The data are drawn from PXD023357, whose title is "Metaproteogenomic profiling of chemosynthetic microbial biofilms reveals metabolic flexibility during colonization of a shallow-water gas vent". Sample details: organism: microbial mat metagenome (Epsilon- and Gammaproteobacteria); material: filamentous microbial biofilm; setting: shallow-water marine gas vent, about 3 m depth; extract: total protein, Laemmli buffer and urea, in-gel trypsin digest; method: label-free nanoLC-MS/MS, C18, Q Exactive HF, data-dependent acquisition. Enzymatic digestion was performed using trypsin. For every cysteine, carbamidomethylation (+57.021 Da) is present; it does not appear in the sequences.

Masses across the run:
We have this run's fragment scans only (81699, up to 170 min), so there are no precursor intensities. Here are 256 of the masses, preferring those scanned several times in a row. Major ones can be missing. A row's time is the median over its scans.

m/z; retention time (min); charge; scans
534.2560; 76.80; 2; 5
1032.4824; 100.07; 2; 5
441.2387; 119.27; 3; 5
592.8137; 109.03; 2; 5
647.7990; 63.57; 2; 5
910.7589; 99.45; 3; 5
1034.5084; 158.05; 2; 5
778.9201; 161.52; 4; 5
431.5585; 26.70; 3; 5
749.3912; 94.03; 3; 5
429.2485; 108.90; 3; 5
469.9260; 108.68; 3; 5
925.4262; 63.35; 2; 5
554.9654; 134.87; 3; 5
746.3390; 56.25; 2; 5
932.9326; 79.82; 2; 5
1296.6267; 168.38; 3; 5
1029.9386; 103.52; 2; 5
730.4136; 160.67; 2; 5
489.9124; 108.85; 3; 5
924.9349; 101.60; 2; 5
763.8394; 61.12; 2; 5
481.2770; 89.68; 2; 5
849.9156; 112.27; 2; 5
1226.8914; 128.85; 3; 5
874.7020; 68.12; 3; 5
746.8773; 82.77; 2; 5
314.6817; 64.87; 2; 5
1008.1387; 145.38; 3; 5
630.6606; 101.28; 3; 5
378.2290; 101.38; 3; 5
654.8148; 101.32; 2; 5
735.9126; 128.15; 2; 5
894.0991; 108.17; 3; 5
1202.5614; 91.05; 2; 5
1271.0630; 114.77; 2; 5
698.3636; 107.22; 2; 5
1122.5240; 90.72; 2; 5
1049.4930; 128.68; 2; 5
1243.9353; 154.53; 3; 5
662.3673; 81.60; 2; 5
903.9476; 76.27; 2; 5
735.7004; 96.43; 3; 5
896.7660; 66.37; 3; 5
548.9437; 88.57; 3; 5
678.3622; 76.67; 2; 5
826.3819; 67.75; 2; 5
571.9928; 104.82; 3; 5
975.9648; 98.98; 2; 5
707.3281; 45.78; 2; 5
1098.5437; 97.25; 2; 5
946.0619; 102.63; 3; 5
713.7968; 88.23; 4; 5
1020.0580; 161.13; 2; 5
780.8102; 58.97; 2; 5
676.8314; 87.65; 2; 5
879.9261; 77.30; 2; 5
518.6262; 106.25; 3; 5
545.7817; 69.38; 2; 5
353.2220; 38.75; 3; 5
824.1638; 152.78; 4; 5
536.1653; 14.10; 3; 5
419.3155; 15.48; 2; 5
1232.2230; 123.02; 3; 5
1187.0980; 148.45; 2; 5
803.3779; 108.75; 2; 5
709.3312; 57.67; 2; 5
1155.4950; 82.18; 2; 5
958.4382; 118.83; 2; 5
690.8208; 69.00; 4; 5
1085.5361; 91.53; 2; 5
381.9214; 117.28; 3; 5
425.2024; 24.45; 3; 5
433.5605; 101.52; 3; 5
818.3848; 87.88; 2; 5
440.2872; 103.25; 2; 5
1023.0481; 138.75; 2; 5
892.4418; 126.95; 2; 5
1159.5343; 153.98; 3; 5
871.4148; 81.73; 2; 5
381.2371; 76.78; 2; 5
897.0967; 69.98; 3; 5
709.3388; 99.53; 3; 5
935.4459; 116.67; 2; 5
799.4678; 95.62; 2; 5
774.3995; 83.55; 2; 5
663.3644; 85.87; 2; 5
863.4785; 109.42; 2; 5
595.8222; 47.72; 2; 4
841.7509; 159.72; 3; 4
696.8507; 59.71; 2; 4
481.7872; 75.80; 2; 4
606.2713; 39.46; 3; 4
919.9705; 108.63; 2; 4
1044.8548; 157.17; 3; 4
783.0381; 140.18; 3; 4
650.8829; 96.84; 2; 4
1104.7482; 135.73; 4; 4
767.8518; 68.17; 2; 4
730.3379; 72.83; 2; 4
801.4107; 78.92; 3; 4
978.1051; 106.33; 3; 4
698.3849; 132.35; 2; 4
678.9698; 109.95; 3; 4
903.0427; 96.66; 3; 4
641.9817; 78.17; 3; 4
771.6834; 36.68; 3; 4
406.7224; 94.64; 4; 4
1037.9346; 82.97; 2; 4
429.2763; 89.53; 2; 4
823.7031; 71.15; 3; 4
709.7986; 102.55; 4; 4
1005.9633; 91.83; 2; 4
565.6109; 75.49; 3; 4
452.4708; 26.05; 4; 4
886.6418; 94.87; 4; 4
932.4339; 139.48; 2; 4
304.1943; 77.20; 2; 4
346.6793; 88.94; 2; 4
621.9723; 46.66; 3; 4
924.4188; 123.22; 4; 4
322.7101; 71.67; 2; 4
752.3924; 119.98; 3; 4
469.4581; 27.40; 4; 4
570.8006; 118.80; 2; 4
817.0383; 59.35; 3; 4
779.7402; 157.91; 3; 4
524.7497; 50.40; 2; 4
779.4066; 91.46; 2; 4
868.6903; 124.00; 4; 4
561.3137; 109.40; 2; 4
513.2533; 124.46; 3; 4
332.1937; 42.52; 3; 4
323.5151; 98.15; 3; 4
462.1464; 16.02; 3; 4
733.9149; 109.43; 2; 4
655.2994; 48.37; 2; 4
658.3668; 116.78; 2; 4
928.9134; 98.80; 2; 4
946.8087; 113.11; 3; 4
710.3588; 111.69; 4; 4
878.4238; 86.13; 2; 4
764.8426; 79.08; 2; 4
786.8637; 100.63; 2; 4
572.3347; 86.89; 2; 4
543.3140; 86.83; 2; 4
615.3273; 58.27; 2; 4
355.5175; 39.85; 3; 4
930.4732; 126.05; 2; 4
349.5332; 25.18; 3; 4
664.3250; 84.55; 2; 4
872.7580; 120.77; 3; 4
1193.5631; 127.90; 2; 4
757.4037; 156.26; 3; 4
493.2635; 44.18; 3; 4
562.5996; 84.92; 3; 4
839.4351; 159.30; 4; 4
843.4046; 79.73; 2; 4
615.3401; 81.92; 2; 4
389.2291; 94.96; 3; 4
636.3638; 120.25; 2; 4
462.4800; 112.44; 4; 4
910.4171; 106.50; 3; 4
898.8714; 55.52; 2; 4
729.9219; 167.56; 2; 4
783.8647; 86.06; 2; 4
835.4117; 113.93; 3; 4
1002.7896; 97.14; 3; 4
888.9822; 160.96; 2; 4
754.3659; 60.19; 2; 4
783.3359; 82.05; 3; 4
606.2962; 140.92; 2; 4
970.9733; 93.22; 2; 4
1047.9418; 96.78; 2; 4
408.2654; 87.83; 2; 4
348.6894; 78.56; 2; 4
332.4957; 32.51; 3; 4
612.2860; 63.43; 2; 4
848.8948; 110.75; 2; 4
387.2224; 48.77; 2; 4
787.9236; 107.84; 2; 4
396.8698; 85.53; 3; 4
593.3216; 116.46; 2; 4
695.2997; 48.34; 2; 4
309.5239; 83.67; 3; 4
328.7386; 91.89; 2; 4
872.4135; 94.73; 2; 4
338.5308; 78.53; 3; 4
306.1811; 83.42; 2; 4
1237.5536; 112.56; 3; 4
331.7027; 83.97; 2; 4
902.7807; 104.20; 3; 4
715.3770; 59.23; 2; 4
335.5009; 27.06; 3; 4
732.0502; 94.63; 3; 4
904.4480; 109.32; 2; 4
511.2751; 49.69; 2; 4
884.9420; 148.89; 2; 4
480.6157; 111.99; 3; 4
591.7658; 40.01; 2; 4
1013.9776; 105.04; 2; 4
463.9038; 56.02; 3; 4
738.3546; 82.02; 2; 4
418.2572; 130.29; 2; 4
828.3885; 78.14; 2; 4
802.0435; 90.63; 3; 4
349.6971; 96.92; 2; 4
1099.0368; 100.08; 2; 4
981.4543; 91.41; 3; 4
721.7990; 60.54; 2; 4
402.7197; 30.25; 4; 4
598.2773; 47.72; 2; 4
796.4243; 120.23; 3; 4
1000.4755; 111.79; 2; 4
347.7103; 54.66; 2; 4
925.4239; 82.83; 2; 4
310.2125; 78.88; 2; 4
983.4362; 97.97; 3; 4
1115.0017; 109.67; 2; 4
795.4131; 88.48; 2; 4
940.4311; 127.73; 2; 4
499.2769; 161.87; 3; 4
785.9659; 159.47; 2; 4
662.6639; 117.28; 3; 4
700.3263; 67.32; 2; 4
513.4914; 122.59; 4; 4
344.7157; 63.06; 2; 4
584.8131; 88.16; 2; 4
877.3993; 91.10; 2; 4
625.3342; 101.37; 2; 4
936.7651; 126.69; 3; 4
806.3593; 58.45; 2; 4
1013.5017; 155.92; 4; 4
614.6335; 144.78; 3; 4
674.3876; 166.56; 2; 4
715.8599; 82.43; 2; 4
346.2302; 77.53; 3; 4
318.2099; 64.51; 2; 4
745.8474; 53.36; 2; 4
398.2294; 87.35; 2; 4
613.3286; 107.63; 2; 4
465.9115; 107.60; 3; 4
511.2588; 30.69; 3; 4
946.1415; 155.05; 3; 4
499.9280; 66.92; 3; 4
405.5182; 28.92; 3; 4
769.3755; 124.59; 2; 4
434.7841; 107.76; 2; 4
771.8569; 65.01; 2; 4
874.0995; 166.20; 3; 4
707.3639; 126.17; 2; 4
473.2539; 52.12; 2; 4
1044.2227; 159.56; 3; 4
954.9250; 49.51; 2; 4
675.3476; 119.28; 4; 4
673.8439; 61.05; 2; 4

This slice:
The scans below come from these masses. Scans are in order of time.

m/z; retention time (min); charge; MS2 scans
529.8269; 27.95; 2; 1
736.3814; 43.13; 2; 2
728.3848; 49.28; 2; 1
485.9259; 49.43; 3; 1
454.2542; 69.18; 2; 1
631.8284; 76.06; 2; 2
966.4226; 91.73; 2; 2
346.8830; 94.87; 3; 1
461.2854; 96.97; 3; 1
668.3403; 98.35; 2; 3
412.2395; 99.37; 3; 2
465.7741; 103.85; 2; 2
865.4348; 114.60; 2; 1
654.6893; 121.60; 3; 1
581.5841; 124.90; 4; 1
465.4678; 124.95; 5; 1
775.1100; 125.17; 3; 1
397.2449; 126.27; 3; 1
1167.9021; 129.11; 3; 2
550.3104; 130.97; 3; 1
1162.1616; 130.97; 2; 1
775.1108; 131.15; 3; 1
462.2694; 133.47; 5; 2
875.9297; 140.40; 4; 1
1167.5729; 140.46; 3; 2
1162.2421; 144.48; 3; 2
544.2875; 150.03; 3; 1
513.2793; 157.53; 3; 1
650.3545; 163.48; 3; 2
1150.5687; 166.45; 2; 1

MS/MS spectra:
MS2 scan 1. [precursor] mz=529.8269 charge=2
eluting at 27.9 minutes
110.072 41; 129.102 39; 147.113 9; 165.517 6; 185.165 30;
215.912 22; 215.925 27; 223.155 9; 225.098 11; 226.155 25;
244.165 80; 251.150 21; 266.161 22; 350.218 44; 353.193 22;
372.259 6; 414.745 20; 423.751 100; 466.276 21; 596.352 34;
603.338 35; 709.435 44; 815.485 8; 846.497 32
Labelled peaks:
147.11  y1+ +K
244.17  y2+ +P
372.26  y3+ +K
596.35  y5+ +SH
709.44  y6+ +L
846.50  y7+ +H
423.75  y7++
350.22  b3+ +VIH
815.49  b7+
129.10  y1-H2O+
226.16  y2-H2O+
414.75  y7-H2O++
185.17  a2+
223.16  internal-IH-CO
225.10  internal-SH
251.15  internal-IH
266.16  internal-HK
353.19  internal-SHK
466.28  internal-LSHK
110.07  imm H
Putative IDs:
1) VIHLSHKPK | 99%

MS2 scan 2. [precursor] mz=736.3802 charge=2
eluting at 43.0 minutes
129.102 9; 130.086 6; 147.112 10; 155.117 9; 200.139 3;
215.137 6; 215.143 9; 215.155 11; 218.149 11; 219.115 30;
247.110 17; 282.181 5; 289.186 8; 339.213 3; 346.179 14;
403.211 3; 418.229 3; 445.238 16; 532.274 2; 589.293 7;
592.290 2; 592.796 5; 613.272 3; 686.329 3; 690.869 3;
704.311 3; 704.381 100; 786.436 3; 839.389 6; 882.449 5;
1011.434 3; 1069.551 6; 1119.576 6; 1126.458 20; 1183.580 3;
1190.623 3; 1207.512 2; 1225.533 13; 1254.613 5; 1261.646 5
Labelled peaks:
147.11  y1+ +K
218.15  y2+ +A
289.19  y3+ +A
418.23  y4+ +E
786.44  y8+
1069.55  y11+ +PGE
247.11  b2+ +VM[Oxidation]
403.21  b3+ +R
686.33  b6+ +PGE
882.45  b8+ +PV
1183.58  b11+ +TAE
592.29  b11++
1254.61  b12+ +A
129.10  y1-H2O+
130.09  y1-NH3+
200.14  y2-H2O+
339.21  b3-CH4SO+
1119.58  b11-CH4SO+
1190.62  b12-CH4SO+
1261.65  b13-CH4SO+
219.12  a2+
704.38  p-CH4SO++
Putative IDs:
1) VM[Oxidation]RPGEPVTAEAAK | 99%

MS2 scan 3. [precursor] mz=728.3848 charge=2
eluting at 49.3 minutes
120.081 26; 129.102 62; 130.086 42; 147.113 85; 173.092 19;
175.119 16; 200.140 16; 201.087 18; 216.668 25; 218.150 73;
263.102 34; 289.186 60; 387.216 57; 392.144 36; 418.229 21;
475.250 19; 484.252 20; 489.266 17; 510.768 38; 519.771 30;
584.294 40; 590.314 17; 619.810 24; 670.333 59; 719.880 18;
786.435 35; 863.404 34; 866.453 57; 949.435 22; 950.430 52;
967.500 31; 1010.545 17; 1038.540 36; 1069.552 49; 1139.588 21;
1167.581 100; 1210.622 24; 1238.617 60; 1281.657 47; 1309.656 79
Compared with scan 2, this peptide measures about 15.99 Da lighter. Shared peaks include scan 2's y1+, y2+, y3+, y4+, y8+ and y11+. Shifted by that mass, divided by the ion's charge: scan 2's b3+ to 387.22, b6+ to 670.33, b8+ to 866.45, b11+ to 1167.58, b11++ to 584.29.
Labelled peaks:
147.11  y1+ +K
218.15  y2+ +A
289.19  y3+ +A
418.23  y4+ +E
489.27  y5+ +A
590.31  y6+ +T
786.44  y8+ +PV
1069.55  y11+ +PGE
387.22  b3+ +VMR
670.33  b6+ +PGE
866.45  b8+ +PV
967.50  b9+ +T
484.25  b9++
1038.54  b10+ +A
519.77  b10++
1167.58  b11+ +E
584.29  b11++
1238.62  b12+ +A
619.81  b12++
1309.66  b13+ +A
129.10  y1-H2O+
130.09  y1-NH3+
200.14  y2-H2O+
475.25  b9-H2O++
510.77  b10-H2O++
1010.55  a10+
1139.59  a11+
1210.62  a12+
1281.66  a13+
173.09  internal-TA
201.09  internal-AE
Putative IDs:
1) VMRPGEPVTAEAAK | 99%

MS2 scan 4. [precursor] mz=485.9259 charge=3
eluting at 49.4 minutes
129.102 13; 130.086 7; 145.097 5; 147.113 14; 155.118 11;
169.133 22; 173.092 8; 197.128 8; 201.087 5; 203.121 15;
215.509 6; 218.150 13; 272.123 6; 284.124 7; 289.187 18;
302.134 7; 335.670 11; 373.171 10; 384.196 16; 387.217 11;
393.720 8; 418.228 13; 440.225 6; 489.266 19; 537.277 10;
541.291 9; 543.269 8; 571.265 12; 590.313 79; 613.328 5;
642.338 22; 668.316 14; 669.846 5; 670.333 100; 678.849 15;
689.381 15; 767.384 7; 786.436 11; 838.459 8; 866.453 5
The same neutral mass as scan 3, in a different charge state and at about the same time. Shared peaks include scan 3's b8+, y1+, y2+, y3+, y4+, y5+, y6+ and y8+.
Labelled peaks:
147.11  y1+ +K
218.15  y2+ +A
289.19  y3+ +A
145.10  y3++
418.23  y4+ +E
489.27  y5+ +A
590.31  y6+ +T
689.38  y7+ +V
786.44  y8+ +P
393.72  y8++
613.33  y12++
678.85  y13++ +M
387.22  b3+ +VMR
541.29  b5+ +PG
670.33  b6+ +E
335.67  b6++
767.38  b7+ +P
384.20  b7++
866.45  b8+ +V
129.10  y1-H2O+
130.09  y1-NH3+
669.85  y13-H2O++
203.12  a2+
642.34  a6+
838.46  a8+
169.13  internal-PV-CO
173.09  internal-TA
197.13  internal-PV
201.09  internal-AE
272.12  internal-AEA
284.12  internal-PGE
302.13  internal-TAE
373.17  internal-TAEA
440.23  internal-RPGE
Putative IDs:
1) VMRPGEPVTAEAAK | 99%

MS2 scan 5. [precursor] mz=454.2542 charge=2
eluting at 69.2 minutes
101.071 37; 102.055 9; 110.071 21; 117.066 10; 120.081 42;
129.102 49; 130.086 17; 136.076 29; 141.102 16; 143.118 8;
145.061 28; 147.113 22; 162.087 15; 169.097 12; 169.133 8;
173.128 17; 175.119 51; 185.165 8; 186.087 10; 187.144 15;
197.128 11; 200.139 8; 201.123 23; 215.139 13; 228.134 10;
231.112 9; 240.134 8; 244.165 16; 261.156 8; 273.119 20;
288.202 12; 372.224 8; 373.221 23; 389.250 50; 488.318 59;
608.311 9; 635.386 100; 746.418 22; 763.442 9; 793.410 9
Labelled peaks:
175.12  y1+ +R
288.20  y2+ +L
389.25  y3+ +T
488.32  y4+ +V
635.39  y5+ +F
763.44  y6+ +Q
145.06  b2+ +SG
273.12  b3+ +Q
372.22  y3-NH3+
746.42  y6-NH3+
373.22  y6-H2O++
117.07  a2+
173.13  internal-VT-CO
186.09  internal-GQ
187.14  internal-TL-CO
197.13  internal-TL-H2O
201.12  internal-VT
215.14  internal-TL
101.07  imm Q
120.08  imm F
Putative IDs:
1) SGQFVTLR | 99%

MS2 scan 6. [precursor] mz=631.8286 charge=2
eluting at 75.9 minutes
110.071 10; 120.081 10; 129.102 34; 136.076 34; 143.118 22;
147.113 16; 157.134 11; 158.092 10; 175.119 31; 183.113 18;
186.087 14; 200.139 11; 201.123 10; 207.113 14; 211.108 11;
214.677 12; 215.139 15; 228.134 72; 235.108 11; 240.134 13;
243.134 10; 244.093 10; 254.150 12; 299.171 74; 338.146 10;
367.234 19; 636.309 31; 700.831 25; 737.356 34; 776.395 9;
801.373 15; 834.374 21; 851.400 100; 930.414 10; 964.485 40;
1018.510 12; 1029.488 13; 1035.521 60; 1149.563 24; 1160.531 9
Labelled peaks:
175.12  y1+ +R
636.31  y5+
737.36  y6+ +T
851.40  y7+ +N
964.49  y8+ +L
1035.52  y9+ +A
1149.56  y10+ +N
228.13  b2+ +IN
299.17  b3+ +A
158.09  y1-NH3+
834.37  y7-NH3+
211.11  b2-NH3+
200.14  a2+
186.09  internal-NA
120.08  imm F
Putative IDs:
1) INALNTGQFER | 99%

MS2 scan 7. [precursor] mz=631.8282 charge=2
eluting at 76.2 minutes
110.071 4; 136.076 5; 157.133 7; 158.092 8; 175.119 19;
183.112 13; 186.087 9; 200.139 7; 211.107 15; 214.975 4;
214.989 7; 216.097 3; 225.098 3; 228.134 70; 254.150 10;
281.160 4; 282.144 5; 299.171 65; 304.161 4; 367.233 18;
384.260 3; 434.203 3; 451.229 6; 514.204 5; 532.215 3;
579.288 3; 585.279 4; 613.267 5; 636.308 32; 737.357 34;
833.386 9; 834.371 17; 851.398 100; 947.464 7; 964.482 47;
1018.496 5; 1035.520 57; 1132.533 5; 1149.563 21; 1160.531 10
The same precursor as scan 6 and at about the same time. Shared peaks include that scan's b3+, y1+, y5+, y6+, y7+, y8+, y9+ and y10+.
Labelled peaks:
175.12  y1+ +R
304.16  y2+ +E
451.23  y3+ +F
579.29  y4+ +Q
636.31  y5+ +G
737.36  y6+ +T
851.40  y7+ +N
964.48  y8+ +L
1035.52  y9+ +A
1149.56  y10+ +N
228.13  b2+ +IN
299.17  b3+ +A
158.09  y1-NH3+
434.20  y3-NH3+
833.39  y7-H2O+
834.37  y7-NH3+
947.46  y8-NH3+
1018.50  y9-NH3+
1132.53  y10-NH3+
211.11  b2-NH3+
281.16  b3-H2O+
282.14  b3-NH3+
200.14  a2+
186.09  internal-NA
216.10  internal-NT
Putative IDs:
1) INALNTGQFER | 99%

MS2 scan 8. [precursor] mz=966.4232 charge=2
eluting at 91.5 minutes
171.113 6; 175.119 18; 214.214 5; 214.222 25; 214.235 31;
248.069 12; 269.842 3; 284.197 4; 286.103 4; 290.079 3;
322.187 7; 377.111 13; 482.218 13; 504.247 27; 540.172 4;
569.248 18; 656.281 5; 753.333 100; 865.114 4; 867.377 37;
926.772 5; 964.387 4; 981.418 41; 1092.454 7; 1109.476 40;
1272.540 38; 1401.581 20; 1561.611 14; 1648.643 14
Labelled peaks: nothing assigned
Putative IDs: no confident match

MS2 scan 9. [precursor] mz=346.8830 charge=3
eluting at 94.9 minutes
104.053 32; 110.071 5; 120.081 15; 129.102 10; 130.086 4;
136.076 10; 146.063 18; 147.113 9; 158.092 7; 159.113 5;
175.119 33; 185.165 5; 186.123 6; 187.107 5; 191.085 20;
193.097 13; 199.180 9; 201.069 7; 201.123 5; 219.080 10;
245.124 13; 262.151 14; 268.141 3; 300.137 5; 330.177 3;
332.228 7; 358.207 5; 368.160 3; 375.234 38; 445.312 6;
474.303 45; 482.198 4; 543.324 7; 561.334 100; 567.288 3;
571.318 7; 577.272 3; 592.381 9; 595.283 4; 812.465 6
Labelled peaks:
147.11  y1+ +K
332.23  y3+ +GK
445.31  y4+ +L
592.38  y5+ +F
812.47  y7+ +GY
129.10  y1-H2O+
130.09  y1-NH3+
199.18  a2+
120.08  imm F
136.08  imm Y
Putative IDs:
1) LIGYFLGKK | 90%

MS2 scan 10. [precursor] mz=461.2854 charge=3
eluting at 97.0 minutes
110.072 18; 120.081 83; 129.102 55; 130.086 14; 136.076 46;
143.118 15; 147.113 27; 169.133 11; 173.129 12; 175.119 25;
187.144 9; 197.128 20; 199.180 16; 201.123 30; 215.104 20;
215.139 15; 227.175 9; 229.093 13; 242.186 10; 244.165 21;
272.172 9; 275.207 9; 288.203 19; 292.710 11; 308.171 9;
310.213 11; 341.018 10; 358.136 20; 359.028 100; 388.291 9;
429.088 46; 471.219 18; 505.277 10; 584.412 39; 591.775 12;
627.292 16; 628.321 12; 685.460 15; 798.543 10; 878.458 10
Labelled peaks:
147.11  y1+ +K
275.21  y2+ +K
388.29  y3+ +L
584.41  y5+ +PV
292.71  y5++
685.46  y6+ +T
798.54  y7+ +I
229.09  b2+ +NN
358.14  b3+ +E
471.22  b4+ +I
129.10  y1-H2O+
130.09  y1-NH3+
878.46  b8-NH3+
310.21  internal-PVL
Putative IDs:
1) NNEIIITPVLKK | 99%

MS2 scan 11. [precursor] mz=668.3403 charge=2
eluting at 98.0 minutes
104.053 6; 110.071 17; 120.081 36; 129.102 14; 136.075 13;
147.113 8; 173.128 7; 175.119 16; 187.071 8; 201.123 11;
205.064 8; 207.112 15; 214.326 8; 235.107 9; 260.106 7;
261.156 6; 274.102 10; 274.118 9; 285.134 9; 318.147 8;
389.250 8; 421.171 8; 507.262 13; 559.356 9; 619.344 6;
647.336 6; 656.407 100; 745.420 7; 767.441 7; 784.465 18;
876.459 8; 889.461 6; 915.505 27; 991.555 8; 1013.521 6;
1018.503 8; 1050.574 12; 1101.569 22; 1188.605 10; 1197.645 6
Labelled peaks:
175.12  y1+ +R
389.25  y3+ +TL
559.36  y5+ +GI
656.41  y6+ +P
784.47  y7+ +Q
915.51  y8+ +M
1101.57  y10+ +GE
1188.61  y11+ +S
235.11  b2+ +FS
421.17  b4+ +GE
767.44  y7-NH3+
274.12  b3-H2O+
207.11  a2+
187.07  internal-GE
260.11  internal-MQ
274.10  internal-SGE
104.05  imm M
120.08  imm F
Putative IDs:
1) FSGEMQPGITLR | 99%

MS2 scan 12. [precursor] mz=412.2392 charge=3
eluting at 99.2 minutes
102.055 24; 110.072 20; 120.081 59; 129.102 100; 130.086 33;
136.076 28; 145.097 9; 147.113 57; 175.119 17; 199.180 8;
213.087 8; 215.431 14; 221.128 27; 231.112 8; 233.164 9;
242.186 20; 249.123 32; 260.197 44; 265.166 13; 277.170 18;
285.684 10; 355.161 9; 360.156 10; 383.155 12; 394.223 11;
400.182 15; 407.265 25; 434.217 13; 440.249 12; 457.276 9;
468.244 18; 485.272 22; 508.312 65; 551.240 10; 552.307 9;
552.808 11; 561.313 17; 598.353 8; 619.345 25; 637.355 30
Labelled peaks:
147.11  y1+ +K
260.20  y2+ +L
407.27  y3+ +F
508.31  y4+ +T
637.36  y5+ +E
561.31  y9++
242.19  b2+ +IK
598.35  b5+ +QEV
129.10  y1-H2O+
130.09  y1-NH3+
619.35  y5-H2O+
552.31  y9-H2O++
221.13  internal-TF-CO
231.11  internal-TF-H2O
249.12  internal-TF
485.27  internal-KQEV
102.06  imm E
120.08  imm F
552.81  y9-H2O++ M+1
Putative IDs:
1) IKQEVETFLK | 99%

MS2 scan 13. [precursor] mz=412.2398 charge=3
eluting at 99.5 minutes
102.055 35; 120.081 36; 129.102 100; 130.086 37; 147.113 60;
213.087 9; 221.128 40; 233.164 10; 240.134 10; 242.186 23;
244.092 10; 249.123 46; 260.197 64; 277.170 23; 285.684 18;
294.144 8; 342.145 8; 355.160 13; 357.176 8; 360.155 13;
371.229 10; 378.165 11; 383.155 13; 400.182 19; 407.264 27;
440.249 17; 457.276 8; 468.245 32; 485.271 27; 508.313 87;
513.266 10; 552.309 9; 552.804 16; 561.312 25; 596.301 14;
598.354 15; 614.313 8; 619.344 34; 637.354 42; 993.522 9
The same precursor as scan 12 and at about the same time. The peaks in common include that scan's b2+, b5+, y1+, y2+, y3+, y4+, y5+ and y9++.
Labelled peaks:
147.11  y1+ +K
260.20  y2+ +L
407.26  y3+ +F
508.31  y4+ +T
637.35  y5+ +E
993.52  y8+ +QEV
561.31  y9++ +K
242.19  b2+ +IK
598.35  b5+ +QEV
129.10  y1-H2O+
130.09  y1-NH3+
619.34  y5-H2O+
552.31  y9-H2O++
552.80  y9-NH3++
221.13  internal-TF-CO
249.12  internal-TF
357.18  internal-QEV
360.16  internal-ETF-H2O
378.17  internal-ETF
485.27  internal-KQEV
102.06  imm E
120.08  imm F
Putative IDs:
1) IKQEVETFLK | 99%

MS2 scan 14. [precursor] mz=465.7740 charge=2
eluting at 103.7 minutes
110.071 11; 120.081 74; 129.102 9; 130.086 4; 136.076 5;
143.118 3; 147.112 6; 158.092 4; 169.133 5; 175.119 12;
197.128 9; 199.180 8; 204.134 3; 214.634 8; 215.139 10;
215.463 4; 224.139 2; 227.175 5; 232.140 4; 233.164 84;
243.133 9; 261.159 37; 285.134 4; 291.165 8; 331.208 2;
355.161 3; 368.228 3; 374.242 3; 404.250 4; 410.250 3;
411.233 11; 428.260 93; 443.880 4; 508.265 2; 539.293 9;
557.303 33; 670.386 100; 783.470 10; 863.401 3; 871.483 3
Labelled peaks:
175.12  y1+ +R
232.14  y2+ +G
331.21  y3+ +V
428.26  y4+ +P
214.63  y4++
557.30  y5+ +E
670.39  y6+ +L
783.47  y7+ +L
261.16  b2+ +FL
374.24  b3+ +L
158.09  y1-NH3+
410.25  y4-H2O+
411.23  y4-NH3+
539.29  y5-H2O+
233.16  a2+
169.13  internal-PV-CO
197.13  internal-PV
199.18  internal-LL-CO
215.14  internal-LE-CO
227.18  internal-LL
243.13  internal-LE
120.08  imm F
Putative IDs:
1) FLLEPVGR | 99%

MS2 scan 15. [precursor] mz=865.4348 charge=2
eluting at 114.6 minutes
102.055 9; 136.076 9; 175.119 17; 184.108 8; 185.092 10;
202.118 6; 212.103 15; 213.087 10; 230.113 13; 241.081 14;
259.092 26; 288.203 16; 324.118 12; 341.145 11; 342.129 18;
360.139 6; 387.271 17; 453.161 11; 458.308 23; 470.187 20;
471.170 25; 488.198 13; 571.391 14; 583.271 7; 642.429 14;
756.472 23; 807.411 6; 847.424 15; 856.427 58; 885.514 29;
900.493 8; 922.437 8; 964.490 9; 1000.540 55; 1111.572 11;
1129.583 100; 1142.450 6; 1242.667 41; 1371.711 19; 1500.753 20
Labelled peaks:
175.12  y1+ +R
288.20  y2+ +I
387.27  y3+ +V
458.31  y4+ +A
571.39  y5+ +L
642.43  y6+ +A
756.47  y7+ +N
885.51  y8+ +E
1000.54  y9+ +D
1129.58  y10+ +E
1242.67  y11+ +I
1371.71  y12+ +E
1500.75  y13+ +E
230.11  b2+ +QT
488.20  b4+ +EE
1111.57  y10-H2O+
212.10  b2-H2O+
213.09  b2-NH3+
341.15  b3-H2O+
342.13  b3-NH3+
470.19  b4-H2O+
471.17  b4-NH3+
583.27  b5-H2O+
1142.45  b10-NH3+
202.12  a2+
856.43  p-H2O++
241.08  internal-EE-H2O
259.09  internal-EE
360.14  internal-TEE
102.06  imm E
Putative IDs:
1) QTEEIEDENALAVIR | 99%

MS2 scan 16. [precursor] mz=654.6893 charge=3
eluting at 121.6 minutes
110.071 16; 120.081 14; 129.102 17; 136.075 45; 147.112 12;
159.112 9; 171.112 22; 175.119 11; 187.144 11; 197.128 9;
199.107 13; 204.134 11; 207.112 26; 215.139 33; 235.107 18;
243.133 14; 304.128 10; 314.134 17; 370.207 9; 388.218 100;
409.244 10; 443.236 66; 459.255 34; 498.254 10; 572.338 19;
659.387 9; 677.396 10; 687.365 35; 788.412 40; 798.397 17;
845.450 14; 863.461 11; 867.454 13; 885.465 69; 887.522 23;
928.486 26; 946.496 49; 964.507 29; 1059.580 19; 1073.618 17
Labelled peaks:
147.11  y1+ +K
204.13  y2+ +G
388.22  y4+ +PS
459.26  y5+ +A
572.34  y6+ +I
687.37  y7+ +D
788.41  y8+ +T
885.47  y9+ +P
443.24  y9++
677.40  b6+
863.46  b8+ +GE
964.51  b9+ +T
129.10  y1-H2O+
370.21  y4-H2O+
867.45  y9-H2O+
409.24  b4-H2O+
659.39  b6-H2O+
845.45  b8-H2O+
946.50  b9-H2O+
1059.58  b10-H2O+
171.11  internal-VA
187.14  internal-TI-CO
197.13  internal-TI-H2O
199.11  internal-PT
215.14  internal-TI
314.13  internal-PTD
498.25  internal-PTDIA
110.07  imm H
Putative IDs:
1) E[Methyl]LVALHGETIPTDIAPSGK | 40%
2) another sequence or form | 60%

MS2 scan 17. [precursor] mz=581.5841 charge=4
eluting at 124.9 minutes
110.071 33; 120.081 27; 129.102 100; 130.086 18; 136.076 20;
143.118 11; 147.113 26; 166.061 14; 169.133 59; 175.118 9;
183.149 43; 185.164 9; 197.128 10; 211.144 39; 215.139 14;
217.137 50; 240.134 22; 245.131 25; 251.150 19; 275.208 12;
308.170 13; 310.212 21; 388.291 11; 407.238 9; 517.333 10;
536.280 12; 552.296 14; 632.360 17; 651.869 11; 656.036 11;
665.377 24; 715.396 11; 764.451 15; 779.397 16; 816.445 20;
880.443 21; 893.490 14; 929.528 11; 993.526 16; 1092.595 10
Labelled peaks:
147.11  y1+ +K
275.21  y2+ +K
388.29  y3+ +L
517.33  y4+ +E
632.36  y5+ +D
779.40  y6+ +M[Oxidation]
880.44  y7+ +T
993.53  y8+ +L
1092.60  y9+ +V
651.87  y11++ +PI
656.04  y17+++
245.13  b2+ +LM
552.30  b5+ +IHG
665.38  b6+ +L
764.45  b7+ +V
893.49  b8+ +E
129.10  y1-H2O+
130.09  y1-NH3+
308.17  y5-NH3++
715.40  y6-CH4SO+
816.45  y7-CH4SO+
929.53  y8-CH4SO+
217.14  a2+
183.15  internal-PI-CO
197.13  internal-LT-H2O
211.14  internal-PI
215.14  internal-LT
251.15  internal-IH
310.21  internal-PIV
407.24  internal-HGLV
110.07  imm H
Putative IDs:
1) LMIHGLVEKPIVLTM[Oxidation]DELKK | 99%

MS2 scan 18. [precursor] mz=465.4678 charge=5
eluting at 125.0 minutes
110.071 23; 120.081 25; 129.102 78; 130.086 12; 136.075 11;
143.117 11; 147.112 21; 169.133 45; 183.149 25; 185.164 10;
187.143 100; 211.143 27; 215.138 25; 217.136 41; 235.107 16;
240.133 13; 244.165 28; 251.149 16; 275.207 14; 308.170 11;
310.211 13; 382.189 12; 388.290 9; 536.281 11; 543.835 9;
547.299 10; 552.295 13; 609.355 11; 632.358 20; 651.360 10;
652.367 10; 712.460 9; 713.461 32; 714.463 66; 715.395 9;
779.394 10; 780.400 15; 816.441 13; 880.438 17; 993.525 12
Same neutral mass as scan 17, at another charge and at about the same time. Recurring here: that scan's b5+, y1+, y2+, y3+, y5+, y6+, y7+ and y8+.
Labelled peaks:
147.11  y1+ +K
275.21  y2+ +K
388.29  y3+ +L
632.36  y5+ +DE
779.39  y6+ +M[Oxidation]
880.44  y7+ +T
993.53  y8+ +L
552.30  b5+
129.10  y1-H2O+
130.09  y1-NH3+
308.17  y5-NH3++
715.40  y6-CH4SO+
816.44  y7-CH4SO+
217.14  a2+
310.21  internal-PIV
382.19  internal-MIH
110.07  imm H
Putative IDs:
1) LMIHGLVEKPIVLTM[Oxidation]DELKK | 90%

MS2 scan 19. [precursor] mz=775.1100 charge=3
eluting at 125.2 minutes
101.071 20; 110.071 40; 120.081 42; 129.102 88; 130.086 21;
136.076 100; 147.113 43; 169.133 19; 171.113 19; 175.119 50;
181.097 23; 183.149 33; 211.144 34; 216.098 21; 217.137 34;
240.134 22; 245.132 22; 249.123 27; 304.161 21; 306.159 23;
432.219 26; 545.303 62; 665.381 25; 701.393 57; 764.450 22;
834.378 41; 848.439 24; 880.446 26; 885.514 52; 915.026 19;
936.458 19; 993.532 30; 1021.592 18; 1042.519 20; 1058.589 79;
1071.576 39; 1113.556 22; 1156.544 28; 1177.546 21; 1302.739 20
Same neutral mass as scan 17, at another charge and at about the same time. Shared peaks include that scan's b2+, b6+, b7+, y1+, y7+ and y8+.
Labelled peaks:
147.11  y1+ +K
880.45  y7+
993.53  y8+ +L
1302.74  y11+ +PIV
915.03  y16++
245.13  b2+ +LM
665.38  b6+
764.45  b7+ +V
1021.59  b9+ +EK
129.10  y1-H2O+
130.09  y1-NH3+
432.22  y7-NH3++
217.14  a2+
110.07  imm H
Putative IDs:
1) LMIHGLVEKPIVLTM[Oxidation]DELKK | 90%
Probably mixed in: MPSAVGYQPTLAEEM[Oxidation]GVLQER, charge 3, m/z 774.71; its peaks: y1+ 175.12, y2+ 304.16, y4+ 545.30, y6+ 701.39, b8+ 834.38, y10+ 1177.55

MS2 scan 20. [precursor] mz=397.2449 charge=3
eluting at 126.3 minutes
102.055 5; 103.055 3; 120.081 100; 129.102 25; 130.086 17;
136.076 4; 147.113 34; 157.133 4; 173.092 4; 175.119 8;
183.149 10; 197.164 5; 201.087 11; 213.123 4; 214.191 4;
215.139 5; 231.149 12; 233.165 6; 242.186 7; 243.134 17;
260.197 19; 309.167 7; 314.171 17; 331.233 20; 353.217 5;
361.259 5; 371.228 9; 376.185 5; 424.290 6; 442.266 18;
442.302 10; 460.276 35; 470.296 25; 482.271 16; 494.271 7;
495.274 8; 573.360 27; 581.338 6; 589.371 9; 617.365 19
Labelled peaks:
147.11  y1+ +K
260.20  y2+ +L
331.23  y3+ +A
460.28  y4+ +E
573.36  y5+ +L
242.19  b2+ +KL
470.30  b4+ +LD
617.37  b5+ +F
129.10  y1-H2O+
130.09  y1-NH3+
442.27  y4-H2O+
214.19  a2+
442.30  a4+
589.37  a5+
173.09  internal-EA-CO
201.09  internal-EA
215.14  internal-LE-CO
243.13  internal-LE
314.17  internal-LEA
376.19  internal-LDF
102.06  imm E
120.08  imm F
Putative IDs:
1) KLLDFLEALK | 99%

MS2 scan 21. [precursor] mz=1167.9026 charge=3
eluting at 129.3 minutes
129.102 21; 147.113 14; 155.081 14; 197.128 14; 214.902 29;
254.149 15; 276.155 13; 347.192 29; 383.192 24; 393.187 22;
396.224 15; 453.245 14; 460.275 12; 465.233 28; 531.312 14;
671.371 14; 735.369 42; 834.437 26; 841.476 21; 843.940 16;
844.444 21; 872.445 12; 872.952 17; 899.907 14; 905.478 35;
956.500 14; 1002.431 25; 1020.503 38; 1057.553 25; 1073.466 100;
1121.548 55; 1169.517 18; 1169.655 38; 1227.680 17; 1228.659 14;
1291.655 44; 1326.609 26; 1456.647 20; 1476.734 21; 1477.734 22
Labelled peaks:
147.11  y1+ +K
276.16  y2+ +E
347.19  y3+ +A
460.28  y4+ +I
531.31  y5+ +A
735.37  y7+ +GM[Oxidation]
834.44  y8+ +V
905.48  y9+ +A
453.25  y9++
1020.50  y10+ +N[Deamidated]
1121.55  y11+ +T
1291.66  y13+ +GI
1476.73  y15+ +GQ
843.94  y17++ +PL
872.45  y18++ +G
393.19  b4+
1002.43  b9+
1073.47  b10+ +A
1326.61  b13+ +PGV
129.10  y1-H2O+
671.37  y7-CH4SO+
841.48  y9-CH4SO+
956.50  y10-CH4SO+
1057.55  y11-CH4SO+
155.08  internal-PG
254.15  internal-PGV
383.19  internal-PGVE
396.22  internal-PLGQ
844.44  y17++ M+1
872.95  y18++ M+1
1477.73  y15+ M+1
Putative IDs:
1) TPGHPEYGYAPGVETTTGPLGQGITN[Deamidated]AVGM[Oxidation]AIAEK | 99%

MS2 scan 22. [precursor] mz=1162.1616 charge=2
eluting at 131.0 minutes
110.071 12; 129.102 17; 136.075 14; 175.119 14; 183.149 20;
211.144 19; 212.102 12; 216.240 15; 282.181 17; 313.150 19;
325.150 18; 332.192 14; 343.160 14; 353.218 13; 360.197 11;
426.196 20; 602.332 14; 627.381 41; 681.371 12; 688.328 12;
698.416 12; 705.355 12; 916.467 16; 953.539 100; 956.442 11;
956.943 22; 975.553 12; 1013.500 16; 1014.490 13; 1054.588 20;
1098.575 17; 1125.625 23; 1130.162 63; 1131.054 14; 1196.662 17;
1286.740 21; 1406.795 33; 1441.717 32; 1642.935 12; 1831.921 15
Labelled peaks:
1286.74  y11+
1642.94  y14+ +VEK
975.55  y17++ +HGL
681.37  b6+
129.10  y1-H2O+
1130.16  p-CH4SO++
110.07  imm H
Putative IDs:
1) LM[Oxidation]IHGLVEKPIVLTMDELKK | 60%
2) another sequence or form | 40%

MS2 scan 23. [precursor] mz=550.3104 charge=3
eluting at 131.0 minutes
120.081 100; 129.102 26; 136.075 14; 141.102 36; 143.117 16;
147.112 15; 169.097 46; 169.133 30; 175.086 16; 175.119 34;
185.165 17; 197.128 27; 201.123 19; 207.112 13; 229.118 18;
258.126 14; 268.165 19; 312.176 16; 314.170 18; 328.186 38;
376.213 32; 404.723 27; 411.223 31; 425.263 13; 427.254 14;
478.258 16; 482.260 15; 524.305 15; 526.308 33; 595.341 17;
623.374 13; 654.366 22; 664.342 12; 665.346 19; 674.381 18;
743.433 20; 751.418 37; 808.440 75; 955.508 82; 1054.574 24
Labelled peaks:
175.12  y1+ +R
312.18  y2+ +H
425.26  y3+ +L
526.31  y4+ +T
654.37  y5+ +Q
751.42  y6+ +P
376.21  y6++
808.44  y7+ +G
404.72  y7++
955.51  y8+ +F
478.26  y8++
1054.57  y9+ +V
169.10  b2+ +AP
595.34  b6+
141.10  a2+
314.17  internal-VDV
328.19  internal-IVD
427.25  internal-IVDV
524.31  internal-PIVDV
623.37  internal-PIVDVV
120.08  imm F
Putative IDs:
1) APIVDVVFGPQTLHR | 99%

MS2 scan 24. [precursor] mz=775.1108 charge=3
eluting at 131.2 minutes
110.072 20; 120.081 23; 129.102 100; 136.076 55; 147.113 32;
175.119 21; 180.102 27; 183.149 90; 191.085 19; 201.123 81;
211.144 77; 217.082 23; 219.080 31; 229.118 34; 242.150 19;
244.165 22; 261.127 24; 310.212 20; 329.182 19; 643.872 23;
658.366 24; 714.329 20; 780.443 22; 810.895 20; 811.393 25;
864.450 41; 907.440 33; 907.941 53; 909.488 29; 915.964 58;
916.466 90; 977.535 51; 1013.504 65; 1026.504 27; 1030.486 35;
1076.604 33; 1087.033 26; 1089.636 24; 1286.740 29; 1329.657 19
Labelled peaks:
147.11  y1+ +K
864.45  y7+
977.54  y8+ +L
1076.60  y9+ +V
1286.74  y11+ +PI
643.87  y11++
261.13  b2+ +LM[Oxidation]
780.44  b7+
909.49  b8+ +E
129.10  y1-H2O+
310.21  b3-CH4SO+
110.07  imm H
Putative IDs:
1) LM[Oxidation]IHGLVEKPIVLTMDELKK | 90%

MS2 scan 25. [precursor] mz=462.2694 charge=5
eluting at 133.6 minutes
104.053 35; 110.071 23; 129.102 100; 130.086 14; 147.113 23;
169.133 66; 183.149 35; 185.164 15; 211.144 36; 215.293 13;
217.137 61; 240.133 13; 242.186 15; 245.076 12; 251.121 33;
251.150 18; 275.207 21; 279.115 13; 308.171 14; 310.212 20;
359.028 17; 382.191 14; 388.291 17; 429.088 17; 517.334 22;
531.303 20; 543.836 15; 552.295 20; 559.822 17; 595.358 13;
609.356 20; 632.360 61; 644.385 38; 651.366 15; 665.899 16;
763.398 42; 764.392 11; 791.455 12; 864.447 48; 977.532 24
Compared with scan 18, this peptide measures about 15.99 Da lighter. The peaks in common include that scan's b5+, y1+, y2+, y3+ and y5+. Moved by the same mass: scan 18's y6+ to 763.40, y7+ to 864.45, y8+ to 977.53.
Labelled peaks:
147.11  y1+ +K
275.21  y2+ +K
388.29  y3+ +L
517.33  y4+ +E
632.36  y5+ +D
763.40  y6+ +M
864.45  y7+ +T
977.53  y8+ +L
552.30  b5+
559.82  b10++
665.90  b12++ +IV
129.10  y1-H2O+
130.09  y1-NH3+
308.17  y5-NH3++
217.14  a2+
183.15  internal-PI-CO
211.14  internal-PI
242.19  internal-LK
245.08  internal-DE
251.15  internal-IH
310.21  internal-PIV
382.19  internal-MIH
104.05  imm M
110.07  imm H
Putative IDs:
1) LMIHGLVEKPIVLTMDELKK | 98%

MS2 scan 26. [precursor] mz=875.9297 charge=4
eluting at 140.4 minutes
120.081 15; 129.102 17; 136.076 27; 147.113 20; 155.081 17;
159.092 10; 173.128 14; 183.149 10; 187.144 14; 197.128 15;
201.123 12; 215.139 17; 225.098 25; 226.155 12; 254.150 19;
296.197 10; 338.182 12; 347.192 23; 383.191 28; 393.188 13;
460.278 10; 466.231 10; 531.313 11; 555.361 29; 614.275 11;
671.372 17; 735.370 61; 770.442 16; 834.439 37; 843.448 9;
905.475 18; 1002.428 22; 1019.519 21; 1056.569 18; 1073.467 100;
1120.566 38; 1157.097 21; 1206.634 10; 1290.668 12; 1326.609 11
Relative to scan 21, this peptide measures about 1.00 Da lighter. Shared peaks include that scan's b13+, y1+, y3+, y4+, y5+, y7+, y8+ and y9+. Moved by the same mass, divided by the ion's charge: scan 21's y10+ to 1019.52, y11+ to 1120.57, y13+ to 1290.67, y17++ to 843.45.
Labelled peaks:
147.11  y1+ +K
347.19  y3+ +AE
460.28  y4+ +I
531.31  y5+ +A
735.37  y7+ +GM[Oxidation]
834.44  y8+ +V
905.48  y9+ +A
1019.52  y10+ +N
1120.57  y11+ +T
1290.67  y13+ +GI
843.45  y17++
393.19  b4+
1002.43  b9+
1073.47  b10+ +A
614.28  b12++ +PG
1326.61  b13+ +V
129.10  y1-H2O+
671.37  y7-CH4SO+
770.44  y8-CH4SO+
1056.57  y11-CH4SO+
1157.10  y24-H2O++
155.08  internal-PG
187.14  internal-IT-CO
197.13  internal-IT-H2O
215.14  internal-IT
254.15  internal-PGV
383.19  internal-PGVE
136.08  imm Y
Putative IDs:
1) TPGHPEYGYAPGVETTTGPLGQGITNAVGM[Oxidation]AIAEK | 90%

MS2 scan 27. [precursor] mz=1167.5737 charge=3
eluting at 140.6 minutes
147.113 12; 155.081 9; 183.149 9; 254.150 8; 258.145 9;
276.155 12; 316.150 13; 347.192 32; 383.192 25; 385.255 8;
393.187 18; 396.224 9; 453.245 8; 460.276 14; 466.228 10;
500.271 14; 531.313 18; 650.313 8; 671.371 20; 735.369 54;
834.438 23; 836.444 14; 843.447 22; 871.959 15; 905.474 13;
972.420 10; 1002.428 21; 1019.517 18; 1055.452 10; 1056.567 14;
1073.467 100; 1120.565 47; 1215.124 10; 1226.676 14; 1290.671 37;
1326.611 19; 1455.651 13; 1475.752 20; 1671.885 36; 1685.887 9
The same neutral mass as scan 26, in a different charge state and at about the same time. Shared peaks include that scan's y5+, y7+, y8+, y9+, y10+, y11+, y13+ and y17++.
Labelled peaks:
147.11  y1+ +K
276.16  y2+ +E
347.19  y3+ +A
460.28  y4+ +I
531.31  y5+ +A
735.37  y7+ +GM[Oxidation]
834.44  y8+ +V
905.47  y9+ +A
453.25  y9++
1019.52  y10+ +N
1120.57  y11+ +T
1290.67  y13+ +GI
1475.75  y15+ +GQ
1685.89  y17+ +PL
843.45  y17++
871.96  y18++ +G
393.19  b4+
1002.43  b9+
1073.47  b10+ +A
1326.61  b13+ +PGV
1455.65  b14+ +E
258.15  y2-H2O+
671.37  y7-CH4SO+
1056.57  y11-CH4SO+
1226.68  y13-CH4SO+
1055.45  b10-H2O+
155.08  internal-PG
254.15  internal-PGV
383.19  internal-PGVE
396.22  internal-PLGQ
Putative IDs:
1) TPGHPEYGYAPGVETTTGPLGQGITNAVGM[Oxidation]AIAEK | 99%

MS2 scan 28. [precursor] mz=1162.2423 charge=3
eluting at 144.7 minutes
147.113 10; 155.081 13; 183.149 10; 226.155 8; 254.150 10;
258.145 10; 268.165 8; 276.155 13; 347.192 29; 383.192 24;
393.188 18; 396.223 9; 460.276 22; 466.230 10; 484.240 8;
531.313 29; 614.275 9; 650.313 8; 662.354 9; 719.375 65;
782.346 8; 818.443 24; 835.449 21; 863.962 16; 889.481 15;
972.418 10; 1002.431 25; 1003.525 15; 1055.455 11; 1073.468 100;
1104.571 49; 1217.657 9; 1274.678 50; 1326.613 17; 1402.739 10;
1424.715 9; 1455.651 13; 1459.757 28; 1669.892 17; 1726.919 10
Relative to scan 26, this peptide measures about 15.98 Da lighter. Recurring here: scan 26's b9+, b10+, b12++, b13+, y1+, y3+, y4+ and y5+. Moved by the same mass: that scan's y7+ to 719.38, y8+ to 818.44, y9+ to 889.48, y10+ to 1003.53, y11+ to 1104.57.
Labelled peaks:
147.11  y1+ +K
276.16  y2+ +E
347.19  y3+ +A
460.28  y4+ +I
531.31  y5+ +A
662.35  y6+ +M
719.38  y7+ +G
818.44  y8+ +V
889.48  y9+ +A
1003.53  y10+ +N
1104.57  y11+ +T
1217.66  y12+ +I
1274.68  y13+ +G
1402.74  y14+ +Q
1459.76  y15+ +G
1669.89  y17+ +PL
835.45  y17++
1726.92  y18+ +G
863.96  y18++
393.19  b4+
782.35  b7+ +PEY
1002.43  b9+ +GY
1073.47  b10+ +A
614.28  b12++ +PG
1326.61  b13+ +V
1455.65  b14+ +E
258.15  y2-H2O+
1424.72  y29-H2O++
1055.46  b10-H2O+
155.08  internal-PG
254.15  internal-PGV
268.17  internal-GPL
383.19  internal-PGVE
396.22  internal-PLGQ
484.24  internal-PGVET
Putative IDs:
1) TPGHPEYGYAPGVETTTGPLGQGITNAVGMAIAEK | 99%

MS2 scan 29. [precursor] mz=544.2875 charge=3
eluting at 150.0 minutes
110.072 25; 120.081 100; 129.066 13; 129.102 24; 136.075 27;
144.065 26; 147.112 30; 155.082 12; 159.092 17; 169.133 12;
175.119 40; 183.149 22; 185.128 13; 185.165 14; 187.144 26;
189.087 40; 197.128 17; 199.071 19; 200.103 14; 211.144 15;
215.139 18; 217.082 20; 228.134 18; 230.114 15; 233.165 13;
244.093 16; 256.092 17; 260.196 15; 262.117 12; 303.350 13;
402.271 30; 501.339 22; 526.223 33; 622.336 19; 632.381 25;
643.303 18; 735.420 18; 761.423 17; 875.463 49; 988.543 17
Labelled peaks:
147.11  y1+ +K
260.20  y2+ +I
402.27  y4+ +AA
501.34  y5+ +V
632.38  y6+ +M
761.42  y7+ +E
875.46  y8+ +N
988.54  y9+ +L
217.08  b2+ +DT
643.30  b8+
129.10  y1-H2O+
199.07  b2-H2O+
256.09  b3-H2O+
526.22  b7-H2O+
189.09  a2+
200.10  internal-GAA
228.13  internal-GAV
230.11  internal-TGA
Putative IDs:
1) DTGAAGAVLNEMVAAIK | 99%

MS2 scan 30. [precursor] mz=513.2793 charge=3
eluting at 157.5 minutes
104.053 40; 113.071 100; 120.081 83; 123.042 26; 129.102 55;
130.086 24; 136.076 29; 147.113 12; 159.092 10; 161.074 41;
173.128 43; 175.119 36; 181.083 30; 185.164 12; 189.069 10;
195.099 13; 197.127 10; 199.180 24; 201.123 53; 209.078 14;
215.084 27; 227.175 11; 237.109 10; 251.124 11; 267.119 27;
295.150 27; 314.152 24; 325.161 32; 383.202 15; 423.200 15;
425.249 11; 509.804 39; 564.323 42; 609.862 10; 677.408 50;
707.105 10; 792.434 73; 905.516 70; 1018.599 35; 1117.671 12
Labelled peaks:
175.12  y1+ +R
564.32  y4+ +FNK
677.41  y5+ +I
792.43  y6+ +D
905.52  y7+ +L
1018.60  y8+ +L
509.80  y8++
1117.67  y9+ +V
609.86  y10++ +T
189.07  b2+ +GM
161.07  a2+
173.13  internal-TV-CO
199.18  internal-LL-CO
201.12  internal-TV
227.18  internal-LL
104.05  imm M
120.08  imm F
Putative IDs:
1) GMMTVLLDIFNKR | 99%

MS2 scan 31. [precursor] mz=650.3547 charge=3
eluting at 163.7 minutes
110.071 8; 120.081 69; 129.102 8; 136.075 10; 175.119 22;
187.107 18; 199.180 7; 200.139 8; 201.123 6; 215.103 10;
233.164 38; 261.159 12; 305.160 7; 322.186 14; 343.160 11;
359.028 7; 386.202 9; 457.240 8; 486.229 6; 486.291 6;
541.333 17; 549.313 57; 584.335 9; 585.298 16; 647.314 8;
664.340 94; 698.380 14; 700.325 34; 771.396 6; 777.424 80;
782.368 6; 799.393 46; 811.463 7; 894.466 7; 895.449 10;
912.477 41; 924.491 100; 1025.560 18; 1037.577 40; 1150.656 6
Labelled peaks:
175.12  y1+ +R
322.19  y2+ +F
549.31  y4+ +NI
664.34  y5+ +D
777.42  y6+ +I
924.49  y7+ +F
1037.58  y8+ +L
1150.66  y9+ +L
215.10  b2+ +DV
457.24  b4+ +NK
585.30  b5+ +Q
700.33  b6+ +D
799.39  b7+ +V
912.48  b8+ +L
1025.56  b9+ +L
305.16  y2-NH3+
647.31  y5-NH3+
782.37  b7-NH3+
894.47  b8-H2O+
895.45  b8-NH3+
187.11  a2+
771.40  a7+
233.16  internal-LF-CO
261.16  internal-LF
343.16  internal-QDV
486.23  internal-NKQD
120.08  imm F
Putative IDs:
1) DVNKQDVLLFIDNIFR | 99%

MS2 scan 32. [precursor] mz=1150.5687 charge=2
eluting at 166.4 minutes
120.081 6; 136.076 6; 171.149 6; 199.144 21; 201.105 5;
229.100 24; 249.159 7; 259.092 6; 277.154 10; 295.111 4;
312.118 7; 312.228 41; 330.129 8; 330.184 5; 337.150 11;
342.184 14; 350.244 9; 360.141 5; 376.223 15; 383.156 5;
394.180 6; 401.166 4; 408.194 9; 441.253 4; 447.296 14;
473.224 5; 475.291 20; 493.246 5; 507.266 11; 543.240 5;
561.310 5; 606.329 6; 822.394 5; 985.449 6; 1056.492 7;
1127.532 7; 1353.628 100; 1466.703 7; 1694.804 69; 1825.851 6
Labelled peaks:
822.39  y7+
985.45  y8+ +Y
1056.49  y9+ +A
1127.53  y10+ +A
1353.63  y12+ +PE
1466.70  y13+ +I
1694.80  y15+ +PM
1825.85  y16+ +M
199.14  b2+ +VV
312.23  b3+ +L
475.29  b4+ +Y
606.33  b5+ +M
171.15  a2+
447.30  a4+
201.11  internal-MP-CO
229.10  internal-MP
249.16  internal-LY-CO
277.15  internal-LY
295.11  internal-YM
342.18  internal-PMI
360.14  internal-MPM
376.22  internal-VLY
408.19  internal-LYM
473.22  internal-MPMI
507.27  internal-VLYM
136.08  imm Y
Putative IDs:
1) VVLYMPMIPEAAYAMLACTR | 99%

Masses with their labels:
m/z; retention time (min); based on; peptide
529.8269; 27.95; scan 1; VIHLSHKPK
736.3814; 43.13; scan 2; VM[Oxidation]RPGEPVTAEAAK
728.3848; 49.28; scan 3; VMRPGEPVTAEAAK
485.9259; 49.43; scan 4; VMRPGEPVTAEAAK
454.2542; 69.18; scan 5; SGQFVTLR
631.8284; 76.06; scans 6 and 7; INALNTGQFER
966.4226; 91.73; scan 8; unlabelled
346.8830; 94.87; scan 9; LIGYFLGKK
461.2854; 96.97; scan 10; NNEIIITPVLKK
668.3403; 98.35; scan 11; FSGEMQPGITLR
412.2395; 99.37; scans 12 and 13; IKQEVETFLK
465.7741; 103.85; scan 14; FLLEPVGR
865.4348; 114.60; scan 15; QTEEIEDENALAVIR
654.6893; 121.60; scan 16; E[Methyl]LVALHGETIPTDIAPSGK (only a guess)
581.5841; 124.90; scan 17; LMIHGLVEKPIVLTM[Oxidation]DELKK
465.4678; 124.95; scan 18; LMIHGLVEKPIVLTM[Oxidation]DELKK
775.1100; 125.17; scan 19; LMIHGLVEKPIVLTM[Oxidation]DELKK
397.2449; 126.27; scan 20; KLLDFLEALK
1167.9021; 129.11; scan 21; TPGHPEYGYAPGVETTTGPLGQGITN[Deamidated]AVGM[Oxidation]AIAEK
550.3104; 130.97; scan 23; APIVDVVFGPQTLHR
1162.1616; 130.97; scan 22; LM[Oxidation]IHGLVEKPIVLTMDELKK (uncertain)
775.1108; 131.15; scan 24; LM[Oxidation]IHGLVEKPIVLTMDELKK
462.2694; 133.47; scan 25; LMIHGLVEKPIVLTMDELKK
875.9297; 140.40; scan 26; TPGHPEYGYAPGVETTTGPLGQGITNAVGM[Oxidation]AIAEK
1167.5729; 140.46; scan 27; TPGHPEYGYAPGVETTTGPLGQGITNAVGM[Oxidation]AIAEK
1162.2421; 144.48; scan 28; TPGHPEYGYAPGVETTTGPLGQGITNAVGMAIAEK
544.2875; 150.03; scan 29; DTGAAGAVLNEMVAAIK
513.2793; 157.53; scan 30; GMMTVLLDIFNKR
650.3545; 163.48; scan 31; DVNKQDVLLFIDNIFR
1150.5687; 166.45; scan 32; VVLYMPMIPEAAYAMLACTR